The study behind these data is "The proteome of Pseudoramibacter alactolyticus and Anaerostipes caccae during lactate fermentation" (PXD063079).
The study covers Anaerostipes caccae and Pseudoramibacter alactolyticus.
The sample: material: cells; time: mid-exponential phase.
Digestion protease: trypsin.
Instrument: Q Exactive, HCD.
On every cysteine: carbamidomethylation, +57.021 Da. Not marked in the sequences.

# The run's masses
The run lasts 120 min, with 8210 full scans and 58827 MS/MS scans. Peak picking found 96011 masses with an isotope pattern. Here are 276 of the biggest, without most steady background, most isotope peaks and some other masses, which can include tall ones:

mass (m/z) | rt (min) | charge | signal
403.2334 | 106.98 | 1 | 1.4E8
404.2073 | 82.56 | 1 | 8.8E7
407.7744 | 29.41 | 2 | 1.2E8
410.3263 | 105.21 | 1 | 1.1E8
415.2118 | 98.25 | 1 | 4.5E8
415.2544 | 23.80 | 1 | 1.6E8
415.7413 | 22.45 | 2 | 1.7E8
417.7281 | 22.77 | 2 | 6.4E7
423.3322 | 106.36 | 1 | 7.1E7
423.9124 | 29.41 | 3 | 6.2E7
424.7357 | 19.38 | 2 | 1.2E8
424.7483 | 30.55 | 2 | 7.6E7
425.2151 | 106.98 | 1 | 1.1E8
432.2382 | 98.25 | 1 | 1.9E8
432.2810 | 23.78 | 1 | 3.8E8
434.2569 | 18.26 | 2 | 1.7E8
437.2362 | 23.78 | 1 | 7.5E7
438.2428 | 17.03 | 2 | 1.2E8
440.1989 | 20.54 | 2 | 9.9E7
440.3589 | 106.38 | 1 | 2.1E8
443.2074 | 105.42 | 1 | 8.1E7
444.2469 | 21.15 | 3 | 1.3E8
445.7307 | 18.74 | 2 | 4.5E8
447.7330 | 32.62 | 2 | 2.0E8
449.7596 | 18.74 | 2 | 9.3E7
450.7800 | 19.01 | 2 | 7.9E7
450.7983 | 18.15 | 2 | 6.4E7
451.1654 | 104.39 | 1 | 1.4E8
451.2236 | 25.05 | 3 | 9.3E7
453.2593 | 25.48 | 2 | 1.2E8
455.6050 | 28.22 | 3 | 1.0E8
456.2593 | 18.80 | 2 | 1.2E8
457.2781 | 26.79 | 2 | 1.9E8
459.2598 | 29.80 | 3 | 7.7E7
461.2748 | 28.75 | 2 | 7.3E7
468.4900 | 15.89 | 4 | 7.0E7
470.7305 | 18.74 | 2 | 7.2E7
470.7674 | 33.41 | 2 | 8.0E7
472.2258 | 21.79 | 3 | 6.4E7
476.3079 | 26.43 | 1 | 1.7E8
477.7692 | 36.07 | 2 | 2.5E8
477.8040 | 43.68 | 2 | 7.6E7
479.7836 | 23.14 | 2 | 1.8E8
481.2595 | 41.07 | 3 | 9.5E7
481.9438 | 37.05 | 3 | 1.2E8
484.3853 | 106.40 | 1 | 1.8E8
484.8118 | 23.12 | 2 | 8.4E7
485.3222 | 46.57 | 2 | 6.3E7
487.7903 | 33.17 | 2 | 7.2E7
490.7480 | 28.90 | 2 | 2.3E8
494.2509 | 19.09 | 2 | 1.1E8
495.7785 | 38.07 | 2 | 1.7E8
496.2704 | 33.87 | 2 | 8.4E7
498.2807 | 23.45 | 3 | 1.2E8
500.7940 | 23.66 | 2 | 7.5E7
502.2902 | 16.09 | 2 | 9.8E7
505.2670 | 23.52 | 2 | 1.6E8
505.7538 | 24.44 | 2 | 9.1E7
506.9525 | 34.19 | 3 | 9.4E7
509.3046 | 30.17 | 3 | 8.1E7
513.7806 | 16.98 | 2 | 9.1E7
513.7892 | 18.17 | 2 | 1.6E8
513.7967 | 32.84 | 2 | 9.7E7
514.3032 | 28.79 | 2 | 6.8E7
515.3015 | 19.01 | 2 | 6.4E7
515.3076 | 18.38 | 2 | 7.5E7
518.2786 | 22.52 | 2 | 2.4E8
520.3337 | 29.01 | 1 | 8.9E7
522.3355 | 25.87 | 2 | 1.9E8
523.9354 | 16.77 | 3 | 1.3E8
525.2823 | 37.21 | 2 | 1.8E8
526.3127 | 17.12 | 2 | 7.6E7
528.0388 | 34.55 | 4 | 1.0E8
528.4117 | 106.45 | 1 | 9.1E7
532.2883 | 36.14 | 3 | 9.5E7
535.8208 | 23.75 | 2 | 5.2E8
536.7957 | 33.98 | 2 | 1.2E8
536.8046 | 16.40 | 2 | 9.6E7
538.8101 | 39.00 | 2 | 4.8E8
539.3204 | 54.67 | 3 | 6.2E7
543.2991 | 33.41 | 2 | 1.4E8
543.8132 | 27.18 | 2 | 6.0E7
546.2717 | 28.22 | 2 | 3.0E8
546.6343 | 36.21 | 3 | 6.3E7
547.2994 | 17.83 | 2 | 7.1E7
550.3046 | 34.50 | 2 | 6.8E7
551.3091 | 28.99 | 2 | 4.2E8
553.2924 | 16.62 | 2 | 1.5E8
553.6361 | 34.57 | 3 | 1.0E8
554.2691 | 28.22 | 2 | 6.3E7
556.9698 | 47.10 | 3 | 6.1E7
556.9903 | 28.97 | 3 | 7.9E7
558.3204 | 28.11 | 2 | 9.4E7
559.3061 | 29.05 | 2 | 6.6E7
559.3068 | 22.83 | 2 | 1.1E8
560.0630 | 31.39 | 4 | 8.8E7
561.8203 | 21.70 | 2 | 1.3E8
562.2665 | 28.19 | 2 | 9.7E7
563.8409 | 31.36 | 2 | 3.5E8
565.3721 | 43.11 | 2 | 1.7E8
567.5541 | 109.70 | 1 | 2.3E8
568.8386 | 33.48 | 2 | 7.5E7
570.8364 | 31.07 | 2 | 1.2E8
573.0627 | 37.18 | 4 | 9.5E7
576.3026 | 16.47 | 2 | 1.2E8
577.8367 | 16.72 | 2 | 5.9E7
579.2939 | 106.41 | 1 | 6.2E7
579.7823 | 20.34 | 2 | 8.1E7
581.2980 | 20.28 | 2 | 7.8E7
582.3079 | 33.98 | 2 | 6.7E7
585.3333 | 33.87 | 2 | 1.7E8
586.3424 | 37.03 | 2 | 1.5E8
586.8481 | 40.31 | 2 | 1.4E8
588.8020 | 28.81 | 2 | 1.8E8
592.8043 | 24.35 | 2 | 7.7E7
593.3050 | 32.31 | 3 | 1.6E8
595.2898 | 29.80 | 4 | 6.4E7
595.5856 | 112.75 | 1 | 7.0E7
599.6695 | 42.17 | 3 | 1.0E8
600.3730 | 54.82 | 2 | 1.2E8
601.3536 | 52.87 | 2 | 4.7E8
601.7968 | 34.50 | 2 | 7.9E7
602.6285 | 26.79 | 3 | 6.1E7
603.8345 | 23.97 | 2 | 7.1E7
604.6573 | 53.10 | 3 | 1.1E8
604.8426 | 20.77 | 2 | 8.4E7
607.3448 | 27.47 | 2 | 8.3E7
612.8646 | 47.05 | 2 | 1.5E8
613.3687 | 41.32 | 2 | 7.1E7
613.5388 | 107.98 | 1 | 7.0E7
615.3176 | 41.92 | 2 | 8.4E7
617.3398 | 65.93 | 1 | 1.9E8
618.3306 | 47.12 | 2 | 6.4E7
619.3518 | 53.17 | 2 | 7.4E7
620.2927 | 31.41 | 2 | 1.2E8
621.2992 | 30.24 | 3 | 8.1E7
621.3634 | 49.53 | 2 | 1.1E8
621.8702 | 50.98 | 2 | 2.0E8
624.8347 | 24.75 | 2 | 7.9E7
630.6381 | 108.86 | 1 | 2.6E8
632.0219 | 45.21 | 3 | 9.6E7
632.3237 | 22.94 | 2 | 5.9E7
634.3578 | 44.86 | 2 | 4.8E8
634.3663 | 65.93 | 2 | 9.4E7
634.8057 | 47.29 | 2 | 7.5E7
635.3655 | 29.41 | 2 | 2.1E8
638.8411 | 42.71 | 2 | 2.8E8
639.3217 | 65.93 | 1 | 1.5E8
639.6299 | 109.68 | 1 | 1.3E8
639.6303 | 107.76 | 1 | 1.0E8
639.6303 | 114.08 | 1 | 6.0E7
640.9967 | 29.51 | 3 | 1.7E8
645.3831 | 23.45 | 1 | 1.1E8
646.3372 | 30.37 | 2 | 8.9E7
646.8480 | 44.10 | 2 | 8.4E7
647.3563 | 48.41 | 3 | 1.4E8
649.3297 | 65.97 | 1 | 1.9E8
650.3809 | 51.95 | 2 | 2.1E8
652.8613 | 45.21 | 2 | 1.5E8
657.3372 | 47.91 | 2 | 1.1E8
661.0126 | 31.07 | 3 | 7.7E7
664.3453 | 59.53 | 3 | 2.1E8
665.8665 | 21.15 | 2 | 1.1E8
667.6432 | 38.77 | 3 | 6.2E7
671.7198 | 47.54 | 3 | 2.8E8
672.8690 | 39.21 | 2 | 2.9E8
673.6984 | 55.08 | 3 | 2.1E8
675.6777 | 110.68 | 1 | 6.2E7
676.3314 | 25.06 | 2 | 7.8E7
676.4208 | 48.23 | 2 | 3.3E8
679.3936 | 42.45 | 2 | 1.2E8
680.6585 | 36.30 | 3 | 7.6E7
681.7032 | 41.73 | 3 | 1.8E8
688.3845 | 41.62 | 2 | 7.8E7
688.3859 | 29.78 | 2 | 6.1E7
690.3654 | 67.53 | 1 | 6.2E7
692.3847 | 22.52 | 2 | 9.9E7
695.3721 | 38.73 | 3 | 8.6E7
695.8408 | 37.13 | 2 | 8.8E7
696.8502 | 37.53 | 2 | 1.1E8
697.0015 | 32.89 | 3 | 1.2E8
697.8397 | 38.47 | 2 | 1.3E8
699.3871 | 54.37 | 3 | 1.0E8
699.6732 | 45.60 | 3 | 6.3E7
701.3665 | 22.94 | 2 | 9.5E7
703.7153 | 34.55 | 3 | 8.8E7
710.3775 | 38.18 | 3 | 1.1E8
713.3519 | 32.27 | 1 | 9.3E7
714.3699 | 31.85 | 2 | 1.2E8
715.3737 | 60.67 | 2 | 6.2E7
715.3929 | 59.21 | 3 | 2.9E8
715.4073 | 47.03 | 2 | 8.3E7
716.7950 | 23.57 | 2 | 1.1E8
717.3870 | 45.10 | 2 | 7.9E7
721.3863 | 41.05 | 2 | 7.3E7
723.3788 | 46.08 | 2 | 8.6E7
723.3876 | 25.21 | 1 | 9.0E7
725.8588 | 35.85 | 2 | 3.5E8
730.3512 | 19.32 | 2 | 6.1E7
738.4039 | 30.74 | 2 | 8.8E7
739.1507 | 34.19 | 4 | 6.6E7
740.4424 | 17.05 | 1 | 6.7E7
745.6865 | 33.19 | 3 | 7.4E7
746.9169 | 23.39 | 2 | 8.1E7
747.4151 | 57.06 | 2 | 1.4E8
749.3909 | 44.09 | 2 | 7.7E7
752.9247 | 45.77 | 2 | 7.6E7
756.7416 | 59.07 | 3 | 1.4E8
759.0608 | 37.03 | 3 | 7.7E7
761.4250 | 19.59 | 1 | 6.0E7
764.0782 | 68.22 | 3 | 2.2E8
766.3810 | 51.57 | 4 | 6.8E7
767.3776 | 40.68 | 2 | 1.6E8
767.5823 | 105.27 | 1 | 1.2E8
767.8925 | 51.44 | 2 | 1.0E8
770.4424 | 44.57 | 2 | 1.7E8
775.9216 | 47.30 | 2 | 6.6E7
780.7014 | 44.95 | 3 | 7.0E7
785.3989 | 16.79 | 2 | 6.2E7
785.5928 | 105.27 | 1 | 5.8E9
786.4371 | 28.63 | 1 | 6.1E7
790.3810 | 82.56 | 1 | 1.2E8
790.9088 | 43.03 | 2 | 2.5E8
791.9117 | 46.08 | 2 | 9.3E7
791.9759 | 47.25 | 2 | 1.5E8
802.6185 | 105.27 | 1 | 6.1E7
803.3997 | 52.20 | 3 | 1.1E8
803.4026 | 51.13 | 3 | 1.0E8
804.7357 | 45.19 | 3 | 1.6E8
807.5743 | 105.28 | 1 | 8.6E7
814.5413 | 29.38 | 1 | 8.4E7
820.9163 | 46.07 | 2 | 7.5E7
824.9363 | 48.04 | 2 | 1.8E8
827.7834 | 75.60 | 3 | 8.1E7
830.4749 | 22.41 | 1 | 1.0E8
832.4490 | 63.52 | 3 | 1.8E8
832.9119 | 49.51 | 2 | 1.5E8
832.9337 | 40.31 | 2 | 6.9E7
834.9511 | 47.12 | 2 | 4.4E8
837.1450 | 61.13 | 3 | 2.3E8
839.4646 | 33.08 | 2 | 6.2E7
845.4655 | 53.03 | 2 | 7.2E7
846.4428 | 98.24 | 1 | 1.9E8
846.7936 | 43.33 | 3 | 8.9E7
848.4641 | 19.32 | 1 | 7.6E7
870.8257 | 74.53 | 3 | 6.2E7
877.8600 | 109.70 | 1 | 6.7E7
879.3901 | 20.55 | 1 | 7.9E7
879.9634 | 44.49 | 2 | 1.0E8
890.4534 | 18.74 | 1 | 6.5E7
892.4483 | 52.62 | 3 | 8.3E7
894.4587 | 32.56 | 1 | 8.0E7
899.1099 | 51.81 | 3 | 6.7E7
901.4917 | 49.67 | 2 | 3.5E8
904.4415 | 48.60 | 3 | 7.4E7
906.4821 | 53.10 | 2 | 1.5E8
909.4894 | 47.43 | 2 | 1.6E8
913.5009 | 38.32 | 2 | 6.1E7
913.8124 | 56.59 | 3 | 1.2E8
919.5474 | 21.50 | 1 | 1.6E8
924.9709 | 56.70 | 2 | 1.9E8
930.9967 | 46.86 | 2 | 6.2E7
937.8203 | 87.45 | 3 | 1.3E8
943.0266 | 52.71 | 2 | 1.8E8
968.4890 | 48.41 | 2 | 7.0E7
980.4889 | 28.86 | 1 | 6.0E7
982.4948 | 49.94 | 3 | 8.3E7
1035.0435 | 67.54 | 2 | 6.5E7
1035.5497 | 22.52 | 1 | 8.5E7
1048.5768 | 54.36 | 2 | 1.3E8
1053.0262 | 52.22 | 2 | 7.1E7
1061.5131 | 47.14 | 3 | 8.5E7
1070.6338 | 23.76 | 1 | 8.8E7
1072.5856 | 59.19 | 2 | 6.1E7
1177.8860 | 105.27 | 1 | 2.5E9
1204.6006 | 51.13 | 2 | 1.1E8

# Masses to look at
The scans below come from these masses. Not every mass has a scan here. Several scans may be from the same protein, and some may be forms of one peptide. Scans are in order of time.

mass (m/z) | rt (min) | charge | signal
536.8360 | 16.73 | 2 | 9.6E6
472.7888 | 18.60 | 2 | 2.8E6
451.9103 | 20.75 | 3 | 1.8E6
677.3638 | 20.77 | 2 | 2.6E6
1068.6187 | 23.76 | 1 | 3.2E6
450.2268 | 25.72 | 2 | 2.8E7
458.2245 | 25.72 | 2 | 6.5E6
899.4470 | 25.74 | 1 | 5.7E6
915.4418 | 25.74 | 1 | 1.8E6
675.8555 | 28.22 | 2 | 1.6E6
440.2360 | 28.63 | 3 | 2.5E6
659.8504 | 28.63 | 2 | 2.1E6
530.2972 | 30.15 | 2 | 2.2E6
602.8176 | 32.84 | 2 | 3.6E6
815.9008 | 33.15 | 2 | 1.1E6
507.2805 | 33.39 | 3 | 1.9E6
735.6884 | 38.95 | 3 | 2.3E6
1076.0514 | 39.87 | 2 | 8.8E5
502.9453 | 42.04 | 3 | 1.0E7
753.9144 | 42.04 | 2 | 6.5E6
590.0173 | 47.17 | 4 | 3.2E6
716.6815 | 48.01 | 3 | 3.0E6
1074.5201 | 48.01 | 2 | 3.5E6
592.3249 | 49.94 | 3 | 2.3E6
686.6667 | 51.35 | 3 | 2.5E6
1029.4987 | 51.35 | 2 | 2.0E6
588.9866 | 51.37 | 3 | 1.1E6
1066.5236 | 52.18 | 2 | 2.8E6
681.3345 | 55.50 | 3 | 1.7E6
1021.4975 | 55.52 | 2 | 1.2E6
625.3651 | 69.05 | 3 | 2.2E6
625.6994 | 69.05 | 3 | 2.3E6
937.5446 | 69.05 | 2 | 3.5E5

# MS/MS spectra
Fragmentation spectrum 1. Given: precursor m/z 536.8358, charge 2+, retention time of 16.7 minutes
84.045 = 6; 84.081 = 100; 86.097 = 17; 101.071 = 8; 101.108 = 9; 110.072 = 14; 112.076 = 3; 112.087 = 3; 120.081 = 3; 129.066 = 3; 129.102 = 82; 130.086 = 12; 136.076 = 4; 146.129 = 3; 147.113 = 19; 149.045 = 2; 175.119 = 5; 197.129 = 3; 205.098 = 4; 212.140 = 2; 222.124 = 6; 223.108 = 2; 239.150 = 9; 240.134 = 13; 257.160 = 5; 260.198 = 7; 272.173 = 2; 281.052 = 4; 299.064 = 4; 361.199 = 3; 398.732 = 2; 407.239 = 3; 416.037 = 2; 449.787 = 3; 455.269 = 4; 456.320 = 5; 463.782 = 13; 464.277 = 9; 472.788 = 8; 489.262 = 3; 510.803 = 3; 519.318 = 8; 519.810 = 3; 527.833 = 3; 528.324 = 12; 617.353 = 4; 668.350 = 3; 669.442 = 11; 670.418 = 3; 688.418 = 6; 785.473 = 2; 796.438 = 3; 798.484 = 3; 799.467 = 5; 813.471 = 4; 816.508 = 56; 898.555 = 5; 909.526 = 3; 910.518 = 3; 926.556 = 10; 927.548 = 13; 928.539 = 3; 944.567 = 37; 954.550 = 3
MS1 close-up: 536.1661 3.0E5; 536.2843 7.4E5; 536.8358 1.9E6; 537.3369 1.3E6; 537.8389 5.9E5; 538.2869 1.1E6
Fragment ions:
  84.05 immonium Q-17
  84.08 immonium K-17
  86.10 immonium L/I
  101.07 immonium Q
  101.11 a1
  112.09 immonium R-17
  120.08 immonium F
  129.10 y1-18
  130.09 y1-17
  147.11 y1
  197.13 int. PV
  205.10 int. FG
  222.12 b4-18^2+
  239.15 b2-18
  240.13 b2-17
  257.16 b2
  260.20 y2
  361.20 int. FGR
  407.24 b7^2+
  455.27 b8-17^2+
  456.32 y4
  463.78 b8^2+
  464.28 y8-17^2+
  472.79 y8^2+
  527.83 parent-18^2+
  528.32 parent-17^2+
  617.35 b5
  669.44 y6
  813.47 b7
  816.51 y7
  909.53 b8-17
  926.56 b8
  927.55 y8-17
  944.57 y8
ID: KQFGRPVLK
Match probability: 99%

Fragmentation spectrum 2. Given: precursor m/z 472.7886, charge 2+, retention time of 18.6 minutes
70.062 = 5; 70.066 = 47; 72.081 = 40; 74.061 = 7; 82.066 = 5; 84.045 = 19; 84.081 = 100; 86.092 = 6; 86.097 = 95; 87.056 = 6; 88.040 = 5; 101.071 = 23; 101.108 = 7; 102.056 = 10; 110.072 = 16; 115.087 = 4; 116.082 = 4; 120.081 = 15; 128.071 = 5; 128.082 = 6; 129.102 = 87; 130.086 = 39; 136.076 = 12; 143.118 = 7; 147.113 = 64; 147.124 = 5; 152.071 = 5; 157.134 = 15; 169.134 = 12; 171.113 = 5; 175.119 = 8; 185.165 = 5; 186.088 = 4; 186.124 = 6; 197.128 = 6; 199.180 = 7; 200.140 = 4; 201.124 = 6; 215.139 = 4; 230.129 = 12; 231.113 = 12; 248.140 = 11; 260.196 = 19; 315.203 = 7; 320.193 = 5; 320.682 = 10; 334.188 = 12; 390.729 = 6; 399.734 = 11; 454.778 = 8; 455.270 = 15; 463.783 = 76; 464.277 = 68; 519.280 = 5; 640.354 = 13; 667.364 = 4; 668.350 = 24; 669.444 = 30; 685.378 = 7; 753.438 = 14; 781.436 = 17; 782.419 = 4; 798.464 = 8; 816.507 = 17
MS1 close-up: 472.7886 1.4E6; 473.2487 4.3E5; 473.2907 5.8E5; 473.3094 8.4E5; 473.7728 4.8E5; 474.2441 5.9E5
Against scan 1, the neutral mass is about 128.09 Da lighter. Recurring here: scan 1's y1, y2, y6 and y7. Shifted by that mass, divided by the ion's charge: that scan's b7 to 685.38 (b6 here), b8 to 798.46 (b7 here), b8^2+ to 399.73 (b7^2+ here).
Fragment ions:
  70.07 immonium P
  72.08 immonium V
  84.05 immonium Q-17
  84.08 immonium K-17
  86.10 immonium L/I
  101.07 a1
  101.11 immonium K
  120.08 immonium F
  129.10 y1-18
  130.09 y1-17
  147.11 y1
  169.13 int. PV-28
  197.13 int. PV
  248.14 a2
  260.20 y2
  334.19 b6-18^2+
  390.73 b7-18^2+
  399.73 b7^2+
  463.78 parent-18^2+
  464.28 parent-17^2+
  667.36 b6-18
  668.35 b6-17
  669.44 y6
  685.38 b6
  781.44 b7-17
  798.46 b7
  816.51 y7
ID: QFGRPVLK
Match probability: 98%

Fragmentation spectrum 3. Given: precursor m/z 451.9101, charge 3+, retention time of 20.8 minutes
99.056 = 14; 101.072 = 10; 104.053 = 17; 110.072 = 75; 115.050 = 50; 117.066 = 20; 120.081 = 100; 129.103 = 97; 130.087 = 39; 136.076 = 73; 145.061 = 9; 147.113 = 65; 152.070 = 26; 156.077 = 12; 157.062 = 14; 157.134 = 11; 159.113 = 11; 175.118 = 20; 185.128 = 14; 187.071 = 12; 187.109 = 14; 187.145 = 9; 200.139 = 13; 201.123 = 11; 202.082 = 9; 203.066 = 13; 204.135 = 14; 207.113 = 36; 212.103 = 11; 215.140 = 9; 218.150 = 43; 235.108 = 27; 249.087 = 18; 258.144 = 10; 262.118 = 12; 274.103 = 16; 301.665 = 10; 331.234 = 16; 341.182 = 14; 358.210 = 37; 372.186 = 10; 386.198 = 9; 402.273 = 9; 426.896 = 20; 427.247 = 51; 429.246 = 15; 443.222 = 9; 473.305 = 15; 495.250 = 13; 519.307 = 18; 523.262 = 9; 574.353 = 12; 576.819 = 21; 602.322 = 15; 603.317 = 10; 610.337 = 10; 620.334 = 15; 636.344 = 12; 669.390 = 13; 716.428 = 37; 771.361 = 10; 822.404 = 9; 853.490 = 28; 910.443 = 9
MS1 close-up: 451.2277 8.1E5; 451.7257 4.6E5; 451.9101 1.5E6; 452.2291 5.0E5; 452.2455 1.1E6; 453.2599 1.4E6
Fragment ions:
  110.07 immonium H
  115.05 b2
  129.10 y1-18
  130.09 y1-17
  147.11 y1
  200.14 y2-18
  201.12 y2-17
  202.08 b3
  218.15 y2
  274.10 int. SDA
  331.23 y3
  402.27 y4
  427.25 y8^2+
  519.31 y10^2+
  576.82 y11^2+
  620.33 y12^2+
  716.43 y7
  853.49 y8
ID: GGSDAIHSNLAIAK
Match probability: 99%

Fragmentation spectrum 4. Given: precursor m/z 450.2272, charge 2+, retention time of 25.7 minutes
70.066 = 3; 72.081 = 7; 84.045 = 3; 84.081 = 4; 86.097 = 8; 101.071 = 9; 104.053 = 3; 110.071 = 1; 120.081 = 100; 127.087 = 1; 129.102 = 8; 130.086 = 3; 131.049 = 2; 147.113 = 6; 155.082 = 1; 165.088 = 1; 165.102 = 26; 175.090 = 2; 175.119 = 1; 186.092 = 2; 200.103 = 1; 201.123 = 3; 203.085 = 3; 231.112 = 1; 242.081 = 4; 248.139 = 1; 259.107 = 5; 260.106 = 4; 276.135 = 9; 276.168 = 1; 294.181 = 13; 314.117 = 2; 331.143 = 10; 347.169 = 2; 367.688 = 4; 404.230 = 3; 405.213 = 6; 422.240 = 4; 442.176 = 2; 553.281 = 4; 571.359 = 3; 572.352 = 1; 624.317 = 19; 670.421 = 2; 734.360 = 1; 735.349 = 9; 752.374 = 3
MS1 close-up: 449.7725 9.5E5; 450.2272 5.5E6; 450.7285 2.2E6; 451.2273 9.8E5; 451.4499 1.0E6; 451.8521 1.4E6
Fragment ions:
  84.05 immonium Q-17
  84.08 immonium K-17
  101.07 immonium Q
  104.05 immonium M
  120.08 immonium F
  129.10 y1-18
  130.09 y1-17
  147.11 y1
  175.09 int. AM-28
  200.10 int. QA
  203.09 int. AM
  248.14 a2
  259.11 b2-17
  260.11 int. MQ
  276.14 b2
  294.18 y2
  331.14 int. QAM
  347.17 b3
  404.23 y3-18
  405.21 y3-17
  422.24 y3
  553.28 y4
  624.32 y5
  735.35 y6-17
  752.37 y6
ID: FQAMQFK
Match probability: 99%

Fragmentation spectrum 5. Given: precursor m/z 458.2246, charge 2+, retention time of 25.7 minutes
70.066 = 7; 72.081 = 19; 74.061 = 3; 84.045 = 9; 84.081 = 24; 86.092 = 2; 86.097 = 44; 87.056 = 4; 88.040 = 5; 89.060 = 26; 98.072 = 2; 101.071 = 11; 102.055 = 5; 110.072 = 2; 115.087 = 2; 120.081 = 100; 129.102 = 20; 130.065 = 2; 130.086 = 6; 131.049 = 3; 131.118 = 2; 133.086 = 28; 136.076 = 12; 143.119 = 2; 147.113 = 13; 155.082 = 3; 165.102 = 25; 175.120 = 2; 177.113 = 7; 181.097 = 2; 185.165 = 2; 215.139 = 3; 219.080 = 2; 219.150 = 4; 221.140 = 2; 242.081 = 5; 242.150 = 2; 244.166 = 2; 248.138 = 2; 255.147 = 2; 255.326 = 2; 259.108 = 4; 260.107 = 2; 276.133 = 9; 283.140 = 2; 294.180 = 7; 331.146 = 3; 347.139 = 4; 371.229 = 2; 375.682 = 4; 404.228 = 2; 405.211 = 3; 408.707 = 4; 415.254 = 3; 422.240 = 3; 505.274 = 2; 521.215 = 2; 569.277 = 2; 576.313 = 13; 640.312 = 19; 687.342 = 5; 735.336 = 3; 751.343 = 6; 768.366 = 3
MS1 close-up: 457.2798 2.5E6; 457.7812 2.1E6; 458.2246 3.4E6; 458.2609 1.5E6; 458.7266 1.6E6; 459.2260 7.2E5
Against scan 4, the neutral mass is about 15.99 Da heavier. Shared peaks include that scan's b2, y1, y2 and y3. Moved by the same mass: scan 4's y4 to 569.28, y5 to 640.31, y6 to 768.37.
Fragment ions:
  84.05 immonium Q-17
  84.08 immonium K-17
  101.07 immonium Q
  120.08 immonium F
  129.10 y1-18
  130.09 y1-17
  147.11 y1
  248.14 a2
  259.11 b2-17
  276.13 b2
  294.18 y2
  347.14 int. QAM[Oxidation]
  404.23 y3-18
  405.21 y3-17
  422.24 y3
  505.27 y4-64
  569.28 y4
  576.31 y5-64
  640.31 y5
  751.34 y6-17
  768.37 y6
ID: FQAM[Oxidation]QFK
Match probability: 99%

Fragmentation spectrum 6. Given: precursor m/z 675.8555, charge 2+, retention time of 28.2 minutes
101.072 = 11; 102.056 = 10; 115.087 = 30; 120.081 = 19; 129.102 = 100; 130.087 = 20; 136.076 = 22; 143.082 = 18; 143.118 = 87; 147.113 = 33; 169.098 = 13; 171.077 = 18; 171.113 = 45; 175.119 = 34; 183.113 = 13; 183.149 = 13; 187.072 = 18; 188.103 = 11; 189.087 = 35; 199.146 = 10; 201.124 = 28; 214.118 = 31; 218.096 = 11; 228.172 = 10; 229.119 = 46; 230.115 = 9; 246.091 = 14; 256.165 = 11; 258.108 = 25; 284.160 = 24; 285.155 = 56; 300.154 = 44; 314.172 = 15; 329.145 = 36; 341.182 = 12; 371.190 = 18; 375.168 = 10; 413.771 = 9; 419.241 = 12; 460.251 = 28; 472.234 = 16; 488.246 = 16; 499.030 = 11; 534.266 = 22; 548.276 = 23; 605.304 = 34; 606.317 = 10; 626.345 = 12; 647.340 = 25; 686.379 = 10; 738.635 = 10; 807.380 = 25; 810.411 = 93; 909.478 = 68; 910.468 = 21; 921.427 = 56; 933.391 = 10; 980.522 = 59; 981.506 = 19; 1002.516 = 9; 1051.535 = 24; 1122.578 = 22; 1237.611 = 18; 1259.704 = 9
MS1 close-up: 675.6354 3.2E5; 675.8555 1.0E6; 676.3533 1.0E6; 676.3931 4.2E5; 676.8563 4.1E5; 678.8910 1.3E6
Fragment ions:
  136.08 immonium Y
  175.12 y1
  201.12 a2
  214.12 int. AAA
  229.12 b2
  258.11 int. DAA
  285.16 int. VNA
  300.15 b3
  329.15 int. DAAA
  371.19 b4
  548.28 y5
  647.34 y6
  810.41 y7
  909.48 y8
  980.52 y9
  1051.54 y10
  1122.58 y11
  1237.61 y12
ID: IDAAAVYVNASTR
Match probability: 99%

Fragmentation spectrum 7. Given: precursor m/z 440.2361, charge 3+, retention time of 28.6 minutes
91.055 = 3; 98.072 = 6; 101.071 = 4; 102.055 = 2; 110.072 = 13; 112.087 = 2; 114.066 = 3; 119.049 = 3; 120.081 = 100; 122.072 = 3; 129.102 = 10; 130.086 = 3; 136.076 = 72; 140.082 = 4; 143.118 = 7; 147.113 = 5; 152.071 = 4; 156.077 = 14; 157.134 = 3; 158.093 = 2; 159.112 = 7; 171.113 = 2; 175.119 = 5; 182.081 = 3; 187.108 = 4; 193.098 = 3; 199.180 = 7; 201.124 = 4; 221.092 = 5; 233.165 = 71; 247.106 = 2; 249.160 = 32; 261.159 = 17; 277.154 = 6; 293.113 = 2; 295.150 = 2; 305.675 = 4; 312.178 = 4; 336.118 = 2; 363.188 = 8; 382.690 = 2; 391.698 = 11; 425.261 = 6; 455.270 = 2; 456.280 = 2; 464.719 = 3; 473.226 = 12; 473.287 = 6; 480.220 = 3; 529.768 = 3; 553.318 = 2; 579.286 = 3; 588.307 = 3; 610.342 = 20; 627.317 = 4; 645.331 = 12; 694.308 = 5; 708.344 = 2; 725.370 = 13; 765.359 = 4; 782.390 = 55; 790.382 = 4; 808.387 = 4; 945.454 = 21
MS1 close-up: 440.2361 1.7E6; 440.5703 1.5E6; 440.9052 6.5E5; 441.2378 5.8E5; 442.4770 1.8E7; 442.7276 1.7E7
Fragment ions:
  101.07 immonium Q
  110.07 immonium H
  112.09 immonium R-17
  120.08 immonium F
  136.08 immonium Y
  156.08 y1
  193.10 int. YG-28
  221.09 int. YG
  233.17 a2
  249.16 int. IY-28
  261.16 b2
  277.15 int. IY
  295.15 y2-17
  305.68 y5^2+
  312.18 y2
  336.12 int. YGN[Deamidated]
  363.19 y6^2+
  391.70 y7^2+
  425.26 y3
  455.27 int. GQIR
  464.72 y8-17^2+
  473.23 y8^2+
  529.77 y9^2+
  553.32 y4
  610.34 y5
  708.34 y6-17
  725.37 y6
  765.36 y7-17
  782.39 y7
  945.45 y8
ID: FIIYGN[Deamidated]GQIRH
Match probability: 99%

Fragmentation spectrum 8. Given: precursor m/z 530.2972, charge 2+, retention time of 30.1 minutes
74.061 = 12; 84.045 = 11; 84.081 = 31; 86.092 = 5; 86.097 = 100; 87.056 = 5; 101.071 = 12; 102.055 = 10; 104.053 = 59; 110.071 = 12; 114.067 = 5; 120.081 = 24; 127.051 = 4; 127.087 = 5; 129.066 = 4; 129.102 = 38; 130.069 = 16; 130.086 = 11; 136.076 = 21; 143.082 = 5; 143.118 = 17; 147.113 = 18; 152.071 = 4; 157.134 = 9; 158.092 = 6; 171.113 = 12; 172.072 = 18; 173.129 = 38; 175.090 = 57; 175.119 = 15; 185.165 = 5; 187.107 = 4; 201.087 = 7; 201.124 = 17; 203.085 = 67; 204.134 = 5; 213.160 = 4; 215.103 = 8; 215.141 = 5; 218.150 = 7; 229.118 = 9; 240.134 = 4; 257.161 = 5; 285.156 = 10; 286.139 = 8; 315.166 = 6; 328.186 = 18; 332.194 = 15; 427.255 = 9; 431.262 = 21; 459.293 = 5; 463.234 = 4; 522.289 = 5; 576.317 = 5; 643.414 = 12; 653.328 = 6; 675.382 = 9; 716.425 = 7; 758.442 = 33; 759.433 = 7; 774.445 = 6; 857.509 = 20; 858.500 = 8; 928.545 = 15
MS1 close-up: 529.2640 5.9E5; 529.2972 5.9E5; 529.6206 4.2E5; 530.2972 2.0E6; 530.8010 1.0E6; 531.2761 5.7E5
Fragment ions:
  84.08 immonium K-17
  86.10 immonium L/I
  87.06 immonium N
  104.05 immonium M
  129.10 y1-18
  130.09 y1-17
  143.12 int. AV-28
  147.11 y1
  171.11 int. AV
  175.09 a2
  185.17 int. IV-28
  187.11 int. VD-28
  201.12 y2-17
  203.09 b2
  213.16 int. IV
  215.10 int. VD
  218.15 y2
  229.12 int. DI
  285.16 int. VNA
  286.14 int. AVD
  315.17 y3-17
  328.19 int. VDI
  332.19 y3
  427.26 int. VDIV
  431.26 y4
  643.41 y6
  758.44 y7
  857.51 y8
  928.55 y9
ID: MAVDIVVNAK
Match probability: 99%

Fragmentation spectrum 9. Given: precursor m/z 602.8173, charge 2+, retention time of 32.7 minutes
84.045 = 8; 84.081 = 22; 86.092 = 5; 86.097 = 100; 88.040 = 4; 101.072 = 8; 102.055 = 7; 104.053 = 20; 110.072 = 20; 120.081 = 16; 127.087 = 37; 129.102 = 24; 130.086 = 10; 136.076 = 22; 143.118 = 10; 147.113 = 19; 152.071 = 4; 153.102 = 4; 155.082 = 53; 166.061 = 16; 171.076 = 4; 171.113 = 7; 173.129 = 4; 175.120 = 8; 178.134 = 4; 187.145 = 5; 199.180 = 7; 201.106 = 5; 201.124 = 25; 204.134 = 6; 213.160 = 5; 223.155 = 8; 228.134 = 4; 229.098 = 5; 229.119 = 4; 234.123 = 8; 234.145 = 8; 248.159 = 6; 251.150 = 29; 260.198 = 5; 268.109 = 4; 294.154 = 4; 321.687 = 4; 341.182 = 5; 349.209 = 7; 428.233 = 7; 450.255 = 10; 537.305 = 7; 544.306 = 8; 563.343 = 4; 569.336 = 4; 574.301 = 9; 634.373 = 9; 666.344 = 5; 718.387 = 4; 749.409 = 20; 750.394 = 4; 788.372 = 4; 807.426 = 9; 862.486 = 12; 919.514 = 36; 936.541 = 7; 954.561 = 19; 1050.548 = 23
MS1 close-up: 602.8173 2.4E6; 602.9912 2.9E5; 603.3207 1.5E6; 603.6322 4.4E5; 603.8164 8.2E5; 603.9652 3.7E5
Fragment ions:
  84.08 immonium K-17
  86.10 immonium L/I
  88.04 immonium D
  104.05 immonium M
  127.09 a2
  129.10 y1-18
  130.09 y1-17
  143.12 int. GL-28
  147.11 y1
  155.08 b2
  171.11 int. GL
  201.12 int. LD-28
  229.12 int. LD
  248.16 y2
  268.11 b3-18
  349.21 y3
  450.26 y4
  563.34 y5
  574.30 y11^2+
  634.37 y6
  749.41 y7
  862.49 y8
  919.51 y9
  1050.55 y10
ID: GPMGLDALTTTK
Match probability: 99%

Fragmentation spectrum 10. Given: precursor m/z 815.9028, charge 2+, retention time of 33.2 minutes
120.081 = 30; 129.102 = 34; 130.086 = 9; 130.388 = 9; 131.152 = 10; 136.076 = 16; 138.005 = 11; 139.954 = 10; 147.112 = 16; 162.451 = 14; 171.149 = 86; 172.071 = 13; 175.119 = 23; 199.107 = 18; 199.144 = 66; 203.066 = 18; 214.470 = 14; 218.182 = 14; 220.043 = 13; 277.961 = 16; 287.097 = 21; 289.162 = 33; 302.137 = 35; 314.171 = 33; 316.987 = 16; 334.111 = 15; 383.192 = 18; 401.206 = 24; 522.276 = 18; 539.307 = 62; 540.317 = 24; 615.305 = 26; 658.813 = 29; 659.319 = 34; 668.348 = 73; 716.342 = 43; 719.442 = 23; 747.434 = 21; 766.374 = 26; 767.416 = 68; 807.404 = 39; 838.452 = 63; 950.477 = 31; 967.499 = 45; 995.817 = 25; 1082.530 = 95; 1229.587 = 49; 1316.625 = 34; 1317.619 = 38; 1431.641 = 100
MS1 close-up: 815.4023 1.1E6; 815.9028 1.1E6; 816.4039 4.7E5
Fragment ions:
  120.08 immonium F
  171.15 a2
  175.12 y1
  199.14 b2
  203.07 int. DS
  289.16 y2
  302.14 int. VDS
  314.17 b3
  383.19 b4-18
  401.21 b4
  522.28 y4-17
  539.31 y4
  615.31 y10^2+
  658.81 y11^2+
  659.32 y11^2+ iso1
  668.35 y5
  767.42 y6
  838.45 y7
  950.48 y8-17
  967.50 y8
  1082.53 y9
  1229.59 y10
  1316.63 y11
  1317.62 y11 iso1
  1431.64 y12
ID: VVDSFDEAVEHINR isolated at M+1
Match probability: 99%

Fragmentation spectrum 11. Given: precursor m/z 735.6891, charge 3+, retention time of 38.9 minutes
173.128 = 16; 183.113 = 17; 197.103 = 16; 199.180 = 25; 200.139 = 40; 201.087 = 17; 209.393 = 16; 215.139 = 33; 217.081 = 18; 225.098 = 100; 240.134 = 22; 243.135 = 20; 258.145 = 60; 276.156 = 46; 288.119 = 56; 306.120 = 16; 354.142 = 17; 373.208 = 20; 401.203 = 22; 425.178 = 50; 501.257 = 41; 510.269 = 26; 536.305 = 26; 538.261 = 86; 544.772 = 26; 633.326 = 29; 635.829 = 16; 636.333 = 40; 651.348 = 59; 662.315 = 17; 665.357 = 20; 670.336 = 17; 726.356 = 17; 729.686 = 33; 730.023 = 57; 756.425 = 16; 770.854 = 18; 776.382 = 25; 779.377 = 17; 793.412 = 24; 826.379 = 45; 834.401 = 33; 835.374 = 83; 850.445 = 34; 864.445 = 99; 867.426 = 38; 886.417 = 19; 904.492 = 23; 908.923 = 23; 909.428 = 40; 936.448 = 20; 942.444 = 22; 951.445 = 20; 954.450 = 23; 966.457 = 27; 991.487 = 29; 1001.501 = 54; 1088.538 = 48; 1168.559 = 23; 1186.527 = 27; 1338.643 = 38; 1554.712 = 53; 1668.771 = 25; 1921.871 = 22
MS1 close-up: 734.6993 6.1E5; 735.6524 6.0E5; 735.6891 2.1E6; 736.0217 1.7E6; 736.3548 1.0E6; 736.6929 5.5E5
Fragment ions:
  197.10 a2
  201.09 int. EA
  215.14 int. IT
  217.08 int. SE
  225.10 b2
  243.14 int. LE
  258.15 y2-18
  276.16 y2
  288.12 int. SEA
  354.14 b3
  401.20 int. SEAI
  425.18 b4
  501.26 y8^2+
  510.27 a5
  536.31 y4
  538.26 b5
  544.77 y9^2+
  651.35 b6
  665.36 y5
  729.69 parent-18^3+
  730.02 parent-17^3+
  770.85 b14^2+
  776.38 y6-17
  793.41 y6
  826.38 b15-18^2+
  834.40 y14^2+
  835.37 b15^2+
  864.45 y7
  867.43 b8
  908.92 b16^2+
  909.43 b16^2+ iso1
  936.45 b9-18
  954.45 b9
  1001.50 y8
  1088.54 y9
  1186.53 b11-18
  1338.64 y11
  1554.71 y13
ID: HSEAIITDSYSHAQEFLEK
Match probability: 99%

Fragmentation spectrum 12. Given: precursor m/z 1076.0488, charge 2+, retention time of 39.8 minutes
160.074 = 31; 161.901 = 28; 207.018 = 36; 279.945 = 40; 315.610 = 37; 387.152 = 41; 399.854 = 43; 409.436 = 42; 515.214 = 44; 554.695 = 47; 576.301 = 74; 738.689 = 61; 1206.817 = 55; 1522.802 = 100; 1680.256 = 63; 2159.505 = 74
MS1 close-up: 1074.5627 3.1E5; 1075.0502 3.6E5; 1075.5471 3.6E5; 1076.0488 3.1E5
Fragment ions:
  387.15 b4
  515.21 b5
  576.30 y5
ID: EAADQLVTNQNYILSENVK isolated at M+2
Match probability: 45%

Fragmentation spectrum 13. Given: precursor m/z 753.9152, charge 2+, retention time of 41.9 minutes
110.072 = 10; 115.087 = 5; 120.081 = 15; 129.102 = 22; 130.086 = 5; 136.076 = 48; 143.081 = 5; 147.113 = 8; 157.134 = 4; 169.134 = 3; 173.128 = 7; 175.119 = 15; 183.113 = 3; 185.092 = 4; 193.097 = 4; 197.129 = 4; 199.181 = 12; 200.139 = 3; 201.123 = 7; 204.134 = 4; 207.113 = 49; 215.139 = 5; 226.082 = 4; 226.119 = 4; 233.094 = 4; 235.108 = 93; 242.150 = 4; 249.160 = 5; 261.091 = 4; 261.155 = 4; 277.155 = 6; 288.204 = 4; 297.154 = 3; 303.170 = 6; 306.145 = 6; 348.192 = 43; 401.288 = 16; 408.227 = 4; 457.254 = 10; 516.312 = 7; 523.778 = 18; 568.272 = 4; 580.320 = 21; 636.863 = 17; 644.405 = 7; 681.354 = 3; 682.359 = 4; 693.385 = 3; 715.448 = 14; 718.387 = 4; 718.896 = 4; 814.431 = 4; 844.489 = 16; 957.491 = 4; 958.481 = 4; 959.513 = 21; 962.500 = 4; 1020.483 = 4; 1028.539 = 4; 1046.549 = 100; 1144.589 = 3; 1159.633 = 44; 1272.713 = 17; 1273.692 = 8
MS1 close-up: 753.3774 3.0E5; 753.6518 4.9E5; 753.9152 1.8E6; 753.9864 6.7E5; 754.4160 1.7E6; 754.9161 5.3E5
Fragment ions:
  136.08 immonium Y
  173.13 int. IS-28
  175.12 y1
  183.11 int. IS-18
  200.14 int. AK
  201.12 int. IS
  207.11 a2
  235.11 b2
  249.16 int. YL-28
  277.16 int. YL
  288.20 y2
  348.19 b3
  401.29 y3
  516.31 y4
  523.78 y9^2+
  580.32 y10^2+
  636.86 y11^2+
  644.41 y5
  715.45 y6
  718.39 y12^2+
  844.49 y7
  959.51 y8
  1028.54 y9-18
  1046.55 y9
  1159.63 y10
  1272.71 y11
ID: AYLISDEAKDLLR
Match probability: 99%

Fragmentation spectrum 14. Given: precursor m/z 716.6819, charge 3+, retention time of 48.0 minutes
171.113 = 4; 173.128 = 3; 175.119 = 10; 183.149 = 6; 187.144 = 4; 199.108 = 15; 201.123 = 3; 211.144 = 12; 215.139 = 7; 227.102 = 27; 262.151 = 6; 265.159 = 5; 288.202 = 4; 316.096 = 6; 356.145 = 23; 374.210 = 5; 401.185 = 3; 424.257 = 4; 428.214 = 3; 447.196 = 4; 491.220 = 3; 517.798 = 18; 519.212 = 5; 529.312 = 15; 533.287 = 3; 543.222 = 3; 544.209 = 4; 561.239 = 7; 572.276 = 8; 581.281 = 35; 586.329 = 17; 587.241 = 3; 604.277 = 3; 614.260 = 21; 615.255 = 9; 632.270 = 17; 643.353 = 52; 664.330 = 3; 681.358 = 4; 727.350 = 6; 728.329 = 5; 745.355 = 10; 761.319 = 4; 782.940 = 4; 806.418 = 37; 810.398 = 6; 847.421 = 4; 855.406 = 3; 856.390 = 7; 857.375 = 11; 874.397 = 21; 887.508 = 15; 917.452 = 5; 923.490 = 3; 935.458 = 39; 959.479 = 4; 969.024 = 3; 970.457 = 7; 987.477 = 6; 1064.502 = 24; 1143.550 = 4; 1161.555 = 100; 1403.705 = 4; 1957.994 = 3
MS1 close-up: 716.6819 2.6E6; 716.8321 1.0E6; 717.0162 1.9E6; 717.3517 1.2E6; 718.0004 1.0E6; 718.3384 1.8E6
Fragment ions:
  171.11 int. GL
  173.13 int. LS-28
  175.12 y1
  183.15 int. IP-28
  199.11 int. PE-28
  201.12 int. LS
  211.14 int. IP
  227.10 int. PE
  262.15 y2
  265.16 y5^2+
  316.10 b3-18
  356.15 int. PEE
  428.21 int. NALE
  447.20 b4
  519.21 int. PEEY
  529.31 y5
  543.22 b5-18
  544.21 b5-17
  561.24 b5
  572.28 y11-18^2+
  581.28 y11^2+
  586.33 y6
  604.28 a6
  614.26 b6-18
  632.27 b6
  643.35 y7
  681.36 b7-64
  727.35 b7-18
  728.33 b7-17
  745.36 b7
  806.42 y8
  810.40 b8-64
  856.39 b8-18
  857.38 b8-17
  874.40 b8
  917.45 y9-18
  923.49 b9-64
  935.46 y9
  970.46 b9-17
  987.48 b9
  1064.50 y10
  1143.55 y11-18
  1161.56 y11
ID: EM[Oxidation]GLNALEIPEEYGGPGLSR
Match probability: 99%

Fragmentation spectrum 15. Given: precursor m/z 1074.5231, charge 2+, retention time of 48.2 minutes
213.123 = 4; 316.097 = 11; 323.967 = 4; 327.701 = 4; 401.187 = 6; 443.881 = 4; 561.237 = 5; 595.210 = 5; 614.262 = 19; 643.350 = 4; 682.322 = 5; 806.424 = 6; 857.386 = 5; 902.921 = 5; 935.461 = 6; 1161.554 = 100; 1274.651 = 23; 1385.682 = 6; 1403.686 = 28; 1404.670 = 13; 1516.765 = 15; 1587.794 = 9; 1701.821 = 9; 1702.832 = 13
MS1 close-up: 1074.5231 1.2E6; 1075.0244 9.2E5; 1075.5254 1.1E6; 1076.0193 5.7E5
The same neutral mass as scan 14, in a different charge state and at about the same time. Shared peaks include that scan's b5, y7, y8, y9 and y11.
Fragment ions:
  316.10 b3-18
  561.24 b5
  614.26 b6-18
  643.35 y7
  806.42 y8
  857.39 b8-17
  935.46 y9
  1161.55 y11
  1274.65 y12
  1385.68 y13-18
  1403.69 y13
  1516.77 y14
  1587.79 y15
  1701.82 y16
  1702.83 y16 iso1
ID: EM[Oxidation]GLNALEIPEEYGGPGLSR
Match probability: 90%

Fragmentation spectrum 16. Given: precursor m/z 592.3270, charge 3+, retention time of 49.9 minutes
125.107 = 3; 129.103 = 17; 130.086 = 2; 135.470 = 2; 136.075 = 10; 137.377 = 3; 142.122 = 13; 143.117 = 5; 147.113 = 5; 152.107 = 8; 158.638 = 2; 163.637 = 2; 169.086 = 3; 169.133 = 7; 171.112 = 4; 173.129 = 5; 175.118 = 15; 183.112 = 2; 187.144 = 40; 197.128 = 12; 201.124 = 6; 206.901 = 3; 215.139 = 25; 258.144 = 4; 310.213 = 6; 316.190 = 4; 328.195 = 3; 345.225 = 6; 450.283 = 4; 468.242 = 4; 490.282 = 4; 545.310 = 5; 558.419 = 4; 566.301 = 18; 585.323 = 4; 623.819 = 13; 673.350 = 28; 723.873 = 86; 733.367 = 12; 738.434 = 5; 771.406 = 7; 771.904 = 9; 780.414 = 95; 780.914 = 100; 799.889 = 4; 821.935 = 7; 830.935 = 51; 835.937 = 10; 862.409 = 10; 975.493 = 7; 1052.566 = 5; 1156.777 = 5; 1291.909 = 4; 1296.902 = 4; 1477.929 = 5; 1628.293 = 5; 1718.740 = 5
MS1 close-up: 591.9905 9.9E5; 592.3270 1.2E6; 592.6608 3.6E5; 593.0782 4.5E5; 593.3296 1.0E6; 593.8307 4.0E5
Fragment ions:
  143.12 int. GL-28
  171.11 int. GL
  173.13 int. TV-28
  175.12 y1
  183.11 int. TV-18
  187.14 a2
  197.13 b2-18
  201.12 int. TV
  215.14 b2
  310.21 b3-18
  328.20 y3-17
  345.23 y3
  545.31 y5
  566.30 y10^2+
  623.82 y11^2+
  673.35 y12^2+
  723.87 y13^2+
  733.37 y7
  771.41 y14-18^2+
  771.90 y14-17^2+
  780.41 y14^2+
  780.91 y14^2+ iso1
  821.94 y15-18^2+
  830.94 y15^2+
  862.41 y8
  975.49 y9
ID: LTLTVDRIEGMAEGLR isolated at M+1
Match probability: 99%

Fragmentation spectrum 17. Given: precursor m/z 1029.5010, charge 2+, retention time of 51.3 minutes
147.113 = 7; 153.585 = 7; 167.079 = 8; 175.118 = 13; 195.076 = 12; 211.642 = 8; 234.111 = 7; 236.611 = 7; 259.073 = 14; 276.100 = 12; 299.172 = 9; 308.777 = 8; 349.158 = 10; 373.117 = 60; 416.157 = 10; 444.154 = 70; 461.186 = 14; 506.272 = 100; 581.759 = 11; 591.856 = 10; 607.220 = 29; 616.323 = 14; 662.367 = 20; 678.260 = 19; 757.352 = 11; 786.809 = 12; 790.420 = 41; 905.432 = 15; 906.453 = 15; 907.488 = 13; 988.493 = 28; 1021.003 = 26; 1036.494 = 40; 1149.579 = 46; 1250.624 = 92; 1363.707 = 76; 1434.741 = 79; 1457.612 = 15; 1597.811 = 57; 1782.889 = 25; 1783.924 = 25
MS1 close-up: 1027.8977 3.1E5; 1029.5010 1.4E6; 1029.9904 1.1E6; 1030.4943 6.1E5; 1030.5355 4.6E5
Fragment ions:
  175.12 y1
  259.07 b2-17
  276.10 b2
  373.12 b3-17
  444.15 b4-17
  461.19 b4
  506.27 y4
  607.22 b5-17
  662.37 y6
  678.26 b6-17
  790.42 y7
  905.43 y8
  1036.49 y9
  1149.58 y10
  1250.62 y11
  1363.71 y12
  1434.74 y13
  1597.81 y14
  1782.89 y16
ID: QM[Oxidation]NAYALTLMDQGVPFSR
Match probability: 90%

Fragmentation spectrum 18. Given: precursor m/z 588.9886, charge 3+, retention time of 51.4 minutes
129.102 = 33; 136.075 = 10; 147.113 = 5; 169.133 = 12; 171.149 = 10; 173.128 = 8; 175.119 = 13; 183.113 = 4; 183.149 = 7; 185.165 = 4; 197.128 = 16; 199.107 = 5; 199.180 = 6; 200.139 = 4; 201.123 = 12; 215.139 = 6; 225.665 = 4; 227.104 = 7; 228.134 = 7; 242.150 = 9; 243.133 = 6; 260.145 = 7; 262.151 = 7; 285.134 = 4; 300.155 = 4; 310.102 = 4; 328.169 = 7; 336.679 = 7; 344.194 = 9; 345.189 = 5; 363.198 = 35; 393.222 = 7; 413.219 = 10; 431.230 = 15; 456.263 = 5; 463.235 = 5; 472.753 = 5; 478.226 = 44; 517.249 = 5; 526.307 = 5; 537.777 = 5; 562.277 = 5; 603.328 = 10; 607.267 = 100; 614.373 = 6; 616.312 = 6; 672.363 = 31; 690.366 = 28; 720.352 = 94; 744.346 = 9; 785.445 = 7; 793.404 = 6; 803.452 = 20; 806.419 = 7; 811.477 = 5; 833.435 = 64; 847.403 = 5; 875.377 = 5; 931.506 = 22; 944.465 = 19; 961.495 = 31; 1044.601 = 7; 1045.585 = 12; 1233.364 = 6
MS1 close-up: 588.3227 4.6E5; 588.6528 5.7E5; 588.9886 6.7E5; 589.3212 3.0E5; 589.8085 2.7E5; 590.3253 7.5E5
Fragment ions:
  169.13 int. PV-28
  173.13 int. SI-28
  175.12 y1
  183.11 int. SI-18
  197.13 int. PV
  201.12 int. SI
  215.14 int. LE-28
  242.15 int. IQ
  243.13 int. LE
  260.15 b2
  262.15 y2
  328.17 int. MPV
  336.68 b6-18^2+
  344.19 int. PVF
  345.19 y3-18
  363.20 y3
  393.22 b7-18^2+
  431.23 int. PVFS
  456.26 b4
  478.23 y4
  603.33 b5
  607.27 y5
  690.37 b6
  720.35 y6
  785.45 b7-18
  803.45 b7
  833.44 y7
  931.51 b8
  944.47 y8-17
  961.50 y8
ID: KMPVFSIQLLEDTSR isolated at M+1
Match probability: 99%

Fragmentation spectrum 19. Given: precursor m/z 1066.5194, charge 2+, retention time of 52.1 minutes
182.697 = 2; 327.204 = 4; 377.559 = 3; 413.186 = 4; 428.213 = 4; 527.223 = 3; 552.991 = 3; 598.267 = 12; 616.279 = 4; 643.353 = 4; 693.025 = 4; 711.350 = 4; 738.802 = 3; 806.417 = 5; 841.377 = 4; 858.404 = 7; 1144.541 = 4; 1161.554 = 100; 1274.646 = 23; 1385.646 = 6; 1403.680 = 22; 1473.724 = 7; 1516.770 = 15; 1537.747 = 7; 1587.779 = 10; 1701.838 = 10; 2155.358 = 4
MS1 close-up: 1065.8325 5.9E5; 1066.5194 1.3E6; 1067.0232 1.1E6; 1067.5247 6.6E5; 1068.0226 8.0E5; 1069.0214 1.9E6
Compared with scan 14, this peptide measures about 16.00 Da lighter. The peaks in common include scan 14's y7, y8 and y11. Moved by the same mass: scan 14's b6 to 616.28, b8 to 858.40.
Fragment ions:
  413.19 b4-18
  428.21 int. NALE
  527.22 b5-18
  598.27 b6-18
  616.28 b6
  643.35 y7
  711.35 b7-18
  806.42 y8
  841.38 b8-17
  858.40 b8
  1144.54 y11-17
  1161.55 y11
  1274.65 y12
  1403.68 y13
  1516.77 y14
  1701.84 y16
ID: EMGLNALEIPEEYGGPGLSR
Match probability: 90%

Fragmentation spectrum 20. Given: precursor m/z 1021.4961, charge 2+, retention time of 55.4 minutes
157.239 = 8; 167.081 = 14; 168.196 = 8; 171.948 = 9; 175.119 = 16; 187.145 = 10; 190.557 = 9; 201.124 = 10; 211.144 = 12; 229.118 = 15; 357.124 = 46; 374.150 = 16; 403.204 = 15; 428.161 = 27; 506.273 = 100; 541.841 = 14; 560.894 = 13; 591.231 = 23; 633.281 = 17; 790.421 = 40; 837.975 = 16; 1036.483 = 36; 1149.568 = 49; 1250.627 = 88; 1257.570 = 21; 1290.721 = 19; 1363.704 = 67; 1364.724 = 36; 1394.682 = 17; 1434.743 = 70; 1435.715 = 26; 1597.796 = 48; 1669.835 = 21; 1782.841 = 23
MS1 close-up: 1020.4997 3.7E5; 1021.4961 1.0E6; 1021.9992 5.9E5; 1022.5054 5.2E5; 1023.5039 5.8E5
Relative to scan 17, this peptide measures about 16.01 Da lighter. Shared peaks include scan 17's y4, y7, y9, y10, y11, y12, y13 and y14.
Fragment ions:
  175.12 y1
  357.12 b3-17
  374.15 b3
  428.16 b4-17
  506.27 y4
  591.23 b5-17
  790.42 y7
  1036.48 y9
  1149.57 y10
  1250.63 y11
  1363.70 y12
  1434.74 y13
  1597.80 y14
ID: QMNAYALTLMDQGVPFSR
Match probability: 99%

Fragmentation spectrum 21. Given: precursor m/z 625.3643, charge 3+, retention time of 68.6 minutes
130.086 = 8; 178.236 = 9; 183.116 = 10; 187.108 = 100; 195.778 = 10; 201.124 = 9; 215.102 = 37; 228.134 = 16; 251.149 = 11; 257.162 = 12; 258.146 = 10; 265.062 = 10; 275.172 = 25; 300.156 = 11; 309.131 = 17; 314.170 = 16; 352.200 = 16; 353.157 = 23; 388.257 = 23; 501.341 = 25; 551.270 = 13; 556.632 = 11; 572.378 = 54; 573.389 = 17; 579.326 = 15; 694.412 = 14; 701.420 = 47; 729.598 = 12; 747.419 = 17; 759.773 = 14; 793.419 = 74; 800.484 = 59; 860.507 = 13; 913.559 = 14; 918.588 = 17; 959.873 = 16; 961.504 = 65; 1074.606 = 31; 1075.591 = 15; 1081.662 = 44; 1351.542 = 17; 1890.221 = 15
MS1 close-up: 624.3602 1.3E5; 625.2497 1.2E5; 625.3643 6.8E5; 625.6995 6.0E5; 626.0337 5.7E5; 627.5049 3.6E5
Fragment ions:
  130.09 y1-17
  187.11 a2
  215.10 b2
  228.13 int. VQ
  251.15 int. HL
  257.16 y2-18
  258.15 y2-17
  275.17 y2
  300.16 int. VEA
  314.17 b3
  352.20 int. THL
  388.26 y3
  501.34 y4
  572.38 y5
  701.42 y6
  793.42 b7
  800.48 y7
  913.56 y8
  961.50 b9
  1074.61 b10
  1081.66 y10
ID: DVVQTHLPAIVEALLQK
Match probability: 99%

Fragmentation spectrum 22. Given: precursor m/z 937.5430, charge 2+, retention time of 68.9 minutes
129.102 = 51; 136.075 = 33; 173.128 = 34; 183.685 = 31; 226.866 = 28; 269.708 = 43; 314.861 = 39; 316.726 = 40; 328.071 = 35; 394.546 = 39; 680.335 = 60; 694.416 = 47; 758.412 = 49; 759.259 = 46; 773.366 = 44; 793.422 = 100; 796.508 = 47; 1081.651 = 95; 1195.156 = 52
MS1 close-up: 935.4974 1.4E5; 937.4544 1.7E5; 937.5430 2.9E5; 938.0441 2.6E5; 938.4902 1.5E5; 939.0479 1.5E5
Fragment ions:
  129.10 y1-18
  680.34 b6
  793.42 b7
  1081.65 y10
ID: DVVQTHLPAIVEALLQK
Match probability: 60%

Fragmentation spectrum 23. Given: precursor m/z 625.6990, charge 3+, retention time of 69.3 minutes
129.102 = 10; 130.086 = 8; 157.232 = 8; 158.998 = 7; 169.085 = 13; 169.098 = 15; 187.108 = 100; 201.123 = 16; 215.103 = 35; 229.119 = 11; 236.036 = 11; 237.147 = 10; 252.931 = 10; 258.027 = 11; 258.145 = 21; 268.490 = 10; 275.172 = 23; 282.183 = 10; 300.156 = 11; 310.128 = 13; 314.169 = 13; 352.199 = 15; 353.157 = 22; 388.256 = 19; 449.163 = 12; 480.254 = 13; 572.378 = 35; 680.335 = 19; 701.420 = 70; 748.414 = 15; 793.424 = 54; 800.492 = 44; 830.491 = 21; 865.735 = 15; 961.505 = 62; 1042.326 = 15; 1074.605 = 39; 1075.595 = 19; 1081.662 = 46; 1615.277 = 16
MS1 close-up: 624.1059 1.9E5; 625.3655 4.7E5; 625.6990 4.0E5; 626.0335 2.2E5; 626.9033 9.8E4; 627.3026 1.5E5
Fragment ions:
  129.10 y1-18
  130.09 y1-17
  169.10 int. PA
  187.11 a2
  201.12 int. VE-28
  215.10 b2
  229.12 int. VE
  258.15 y2-17
  275.17 y2
  282.18 int. LPA
  300.16 int. VEA
  314.17 b3
  352.20 int. THL
  388.26 y3
  480.25 int. QTHL
  572.38 y5
  680.34 b6
  701.42 y6
  793.42 b7
  800.49 y7
  830.49 y15^2+
  961.51 b9
  1074.61 b10
  1081.66 y10
ID: DVVQTHLPAIVEALLQK isolated at M+1
Match probability: 99%

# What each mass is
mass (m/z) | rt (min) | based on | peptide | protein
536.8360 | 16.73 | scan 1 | KQFGRPVLK | Acyl-CoA dehydrogenase, C-terminal domain protein (E6MHP3)
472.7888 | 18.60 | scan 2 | QFGRPVLK | Acyl-CoA dehydrogenase, C-terminal domain protein (E6MHP3)
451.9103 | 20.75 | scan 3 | GGSDAIHSNLAIAK | proA
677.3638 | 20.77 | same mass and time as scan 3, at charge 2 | GGSDAIHSNLAIAK | proA
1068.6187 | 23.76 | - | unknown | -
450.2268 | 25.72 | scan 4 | FQAMQFK | Acyl-CoA dehydrogenase, C-terminal domain protein (E6MHP3)
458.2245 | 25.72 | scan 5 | FQAM[Oxidation]QFK | Acyl-CoA dehydrogenase, C-terminal domain protein (E6MHP3)
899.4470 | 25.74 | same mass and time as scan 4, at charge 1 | FQAMQFK | Acyl-CoA dehydrogenase, C-terminal domain protein (E6MHP3)
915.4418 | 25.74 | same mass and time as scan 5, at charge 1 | FQAM[Oxidation]QFK | Acyl-CoA dehydrogenase, C-terminal domain protein (E6MHP3)
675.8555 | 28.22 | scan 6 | IDAAAVYVNASTR | proA
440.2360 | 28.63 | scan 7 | FIIYGN[Deamidated]GQIRH | proA
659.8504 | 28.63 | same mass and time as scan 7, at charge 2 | FIIYGN[Deamidated]GQIRH | proA
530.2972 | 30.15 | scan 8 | MAVDIVVNAK | proA
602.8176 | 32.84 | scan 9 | GPMGLDALTTTK | proA
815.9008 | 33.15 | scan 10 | VVDSFDEAVEHINR isolated at M+1 | proA
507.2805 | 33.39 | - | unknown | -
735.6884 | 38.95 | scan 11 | HSEAIITDSYSHAQEFLEK | proA
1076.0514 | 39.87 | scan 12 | EAADQLVTNQNYILSENVK isolated at M+2 (only a guess) | proA, if the peptide is right
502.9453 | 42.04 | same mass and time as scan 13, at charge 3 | AYLISDEAKDLLR | Acyl-CoA dehydrogenase, C-terminal domain protein (E6MHP3)
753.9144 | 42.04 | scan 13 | AYLISDEAKDLLR | Acyl-CoA dehydrogenase, C-terminal domain protein (E6MHP3)
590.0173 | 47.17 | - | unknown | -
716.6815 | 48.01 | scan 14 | EM[Oxidation]GLNALEIPEEYGGPGLSR | Acyl-CoA dehydrogenase, C-terminal domain protein (E6MHP3)
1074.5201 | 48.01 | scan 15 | EM[Oxidation]GLNALEIPEEYGGPGLSR | Acyl-CoA dehydrogenase, C-terminal domain protein (E6MHP3)
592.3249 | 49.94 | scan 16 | LTLTVDRIEGMAEGLR isolated at M+1 | proA
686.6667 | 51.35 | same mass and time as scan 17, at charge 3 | QM[Oxidation]NAYALTLMDQGVPFSR | Acyl-CoA dehydrogenase, C-terminal domain protein (E6MHP3)
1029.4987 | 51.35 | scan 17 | QM[Oxidation]NAYALTLMDQGVPFSR | Acyl-CoA dehydrogenase, C-terminal domain protein (E6MHP3)
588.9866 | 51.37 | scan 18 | KMPVFSIQLLEDTSR isolated at M+1 | proA
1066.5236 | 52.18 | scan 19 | EMGLNALEIPEEYGGPGLSR | Acyl-CoA dehydrogenase, C-terminal domain protein (E6MHP3)
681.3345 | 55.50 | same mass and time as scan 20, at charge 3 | QMNAYALTLMDQGVPFSR | Acyl-CoA dehydrogenase, C-terminal domain protein (E6MHP3)
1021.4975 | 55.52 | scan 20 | QMNAYALTLMDQGVPFSR | Acyl-CoA dehydrogenase, C-terminal domain protein (E6MHP3)
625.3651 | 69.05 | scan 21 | DVVQTHLPAIVEALLQK | proA
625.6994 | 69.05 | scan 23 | DVVQTHLPAIVEALLQK isolated at M+1 | proA
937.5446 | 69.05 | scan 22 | DVVQTHLPAIVEALLQK (uncertain) | proA, if the peptide is right

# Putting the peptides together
- Scans 1, 2, 4, 5, 13, 14, 15, 17, 19 and 20: 6 peptides of Acyl-CoA dehydrogenase, C-terminal domain protein (HMP0721_1528, E6MHP3, Pseudoramibacter alactolyticus). These scans cover residues 2-14, 47-66, 268-283 and 296-313 of its 380 residues.
- Scans 3, 6, 7, 8, 9, 10, 11, 16, 18, 21 and 23: 10 peptides of Gamma-glutamyl phosphate reductase (proA, B0MDN2, Anaerostipes caccae). These scans cover residues 66-81, 144-157, 167-181, 237-246, 264-280, 318-331, 336-367 and 391-413 of its 413 residues. Scans 12 and 22 may belong here too.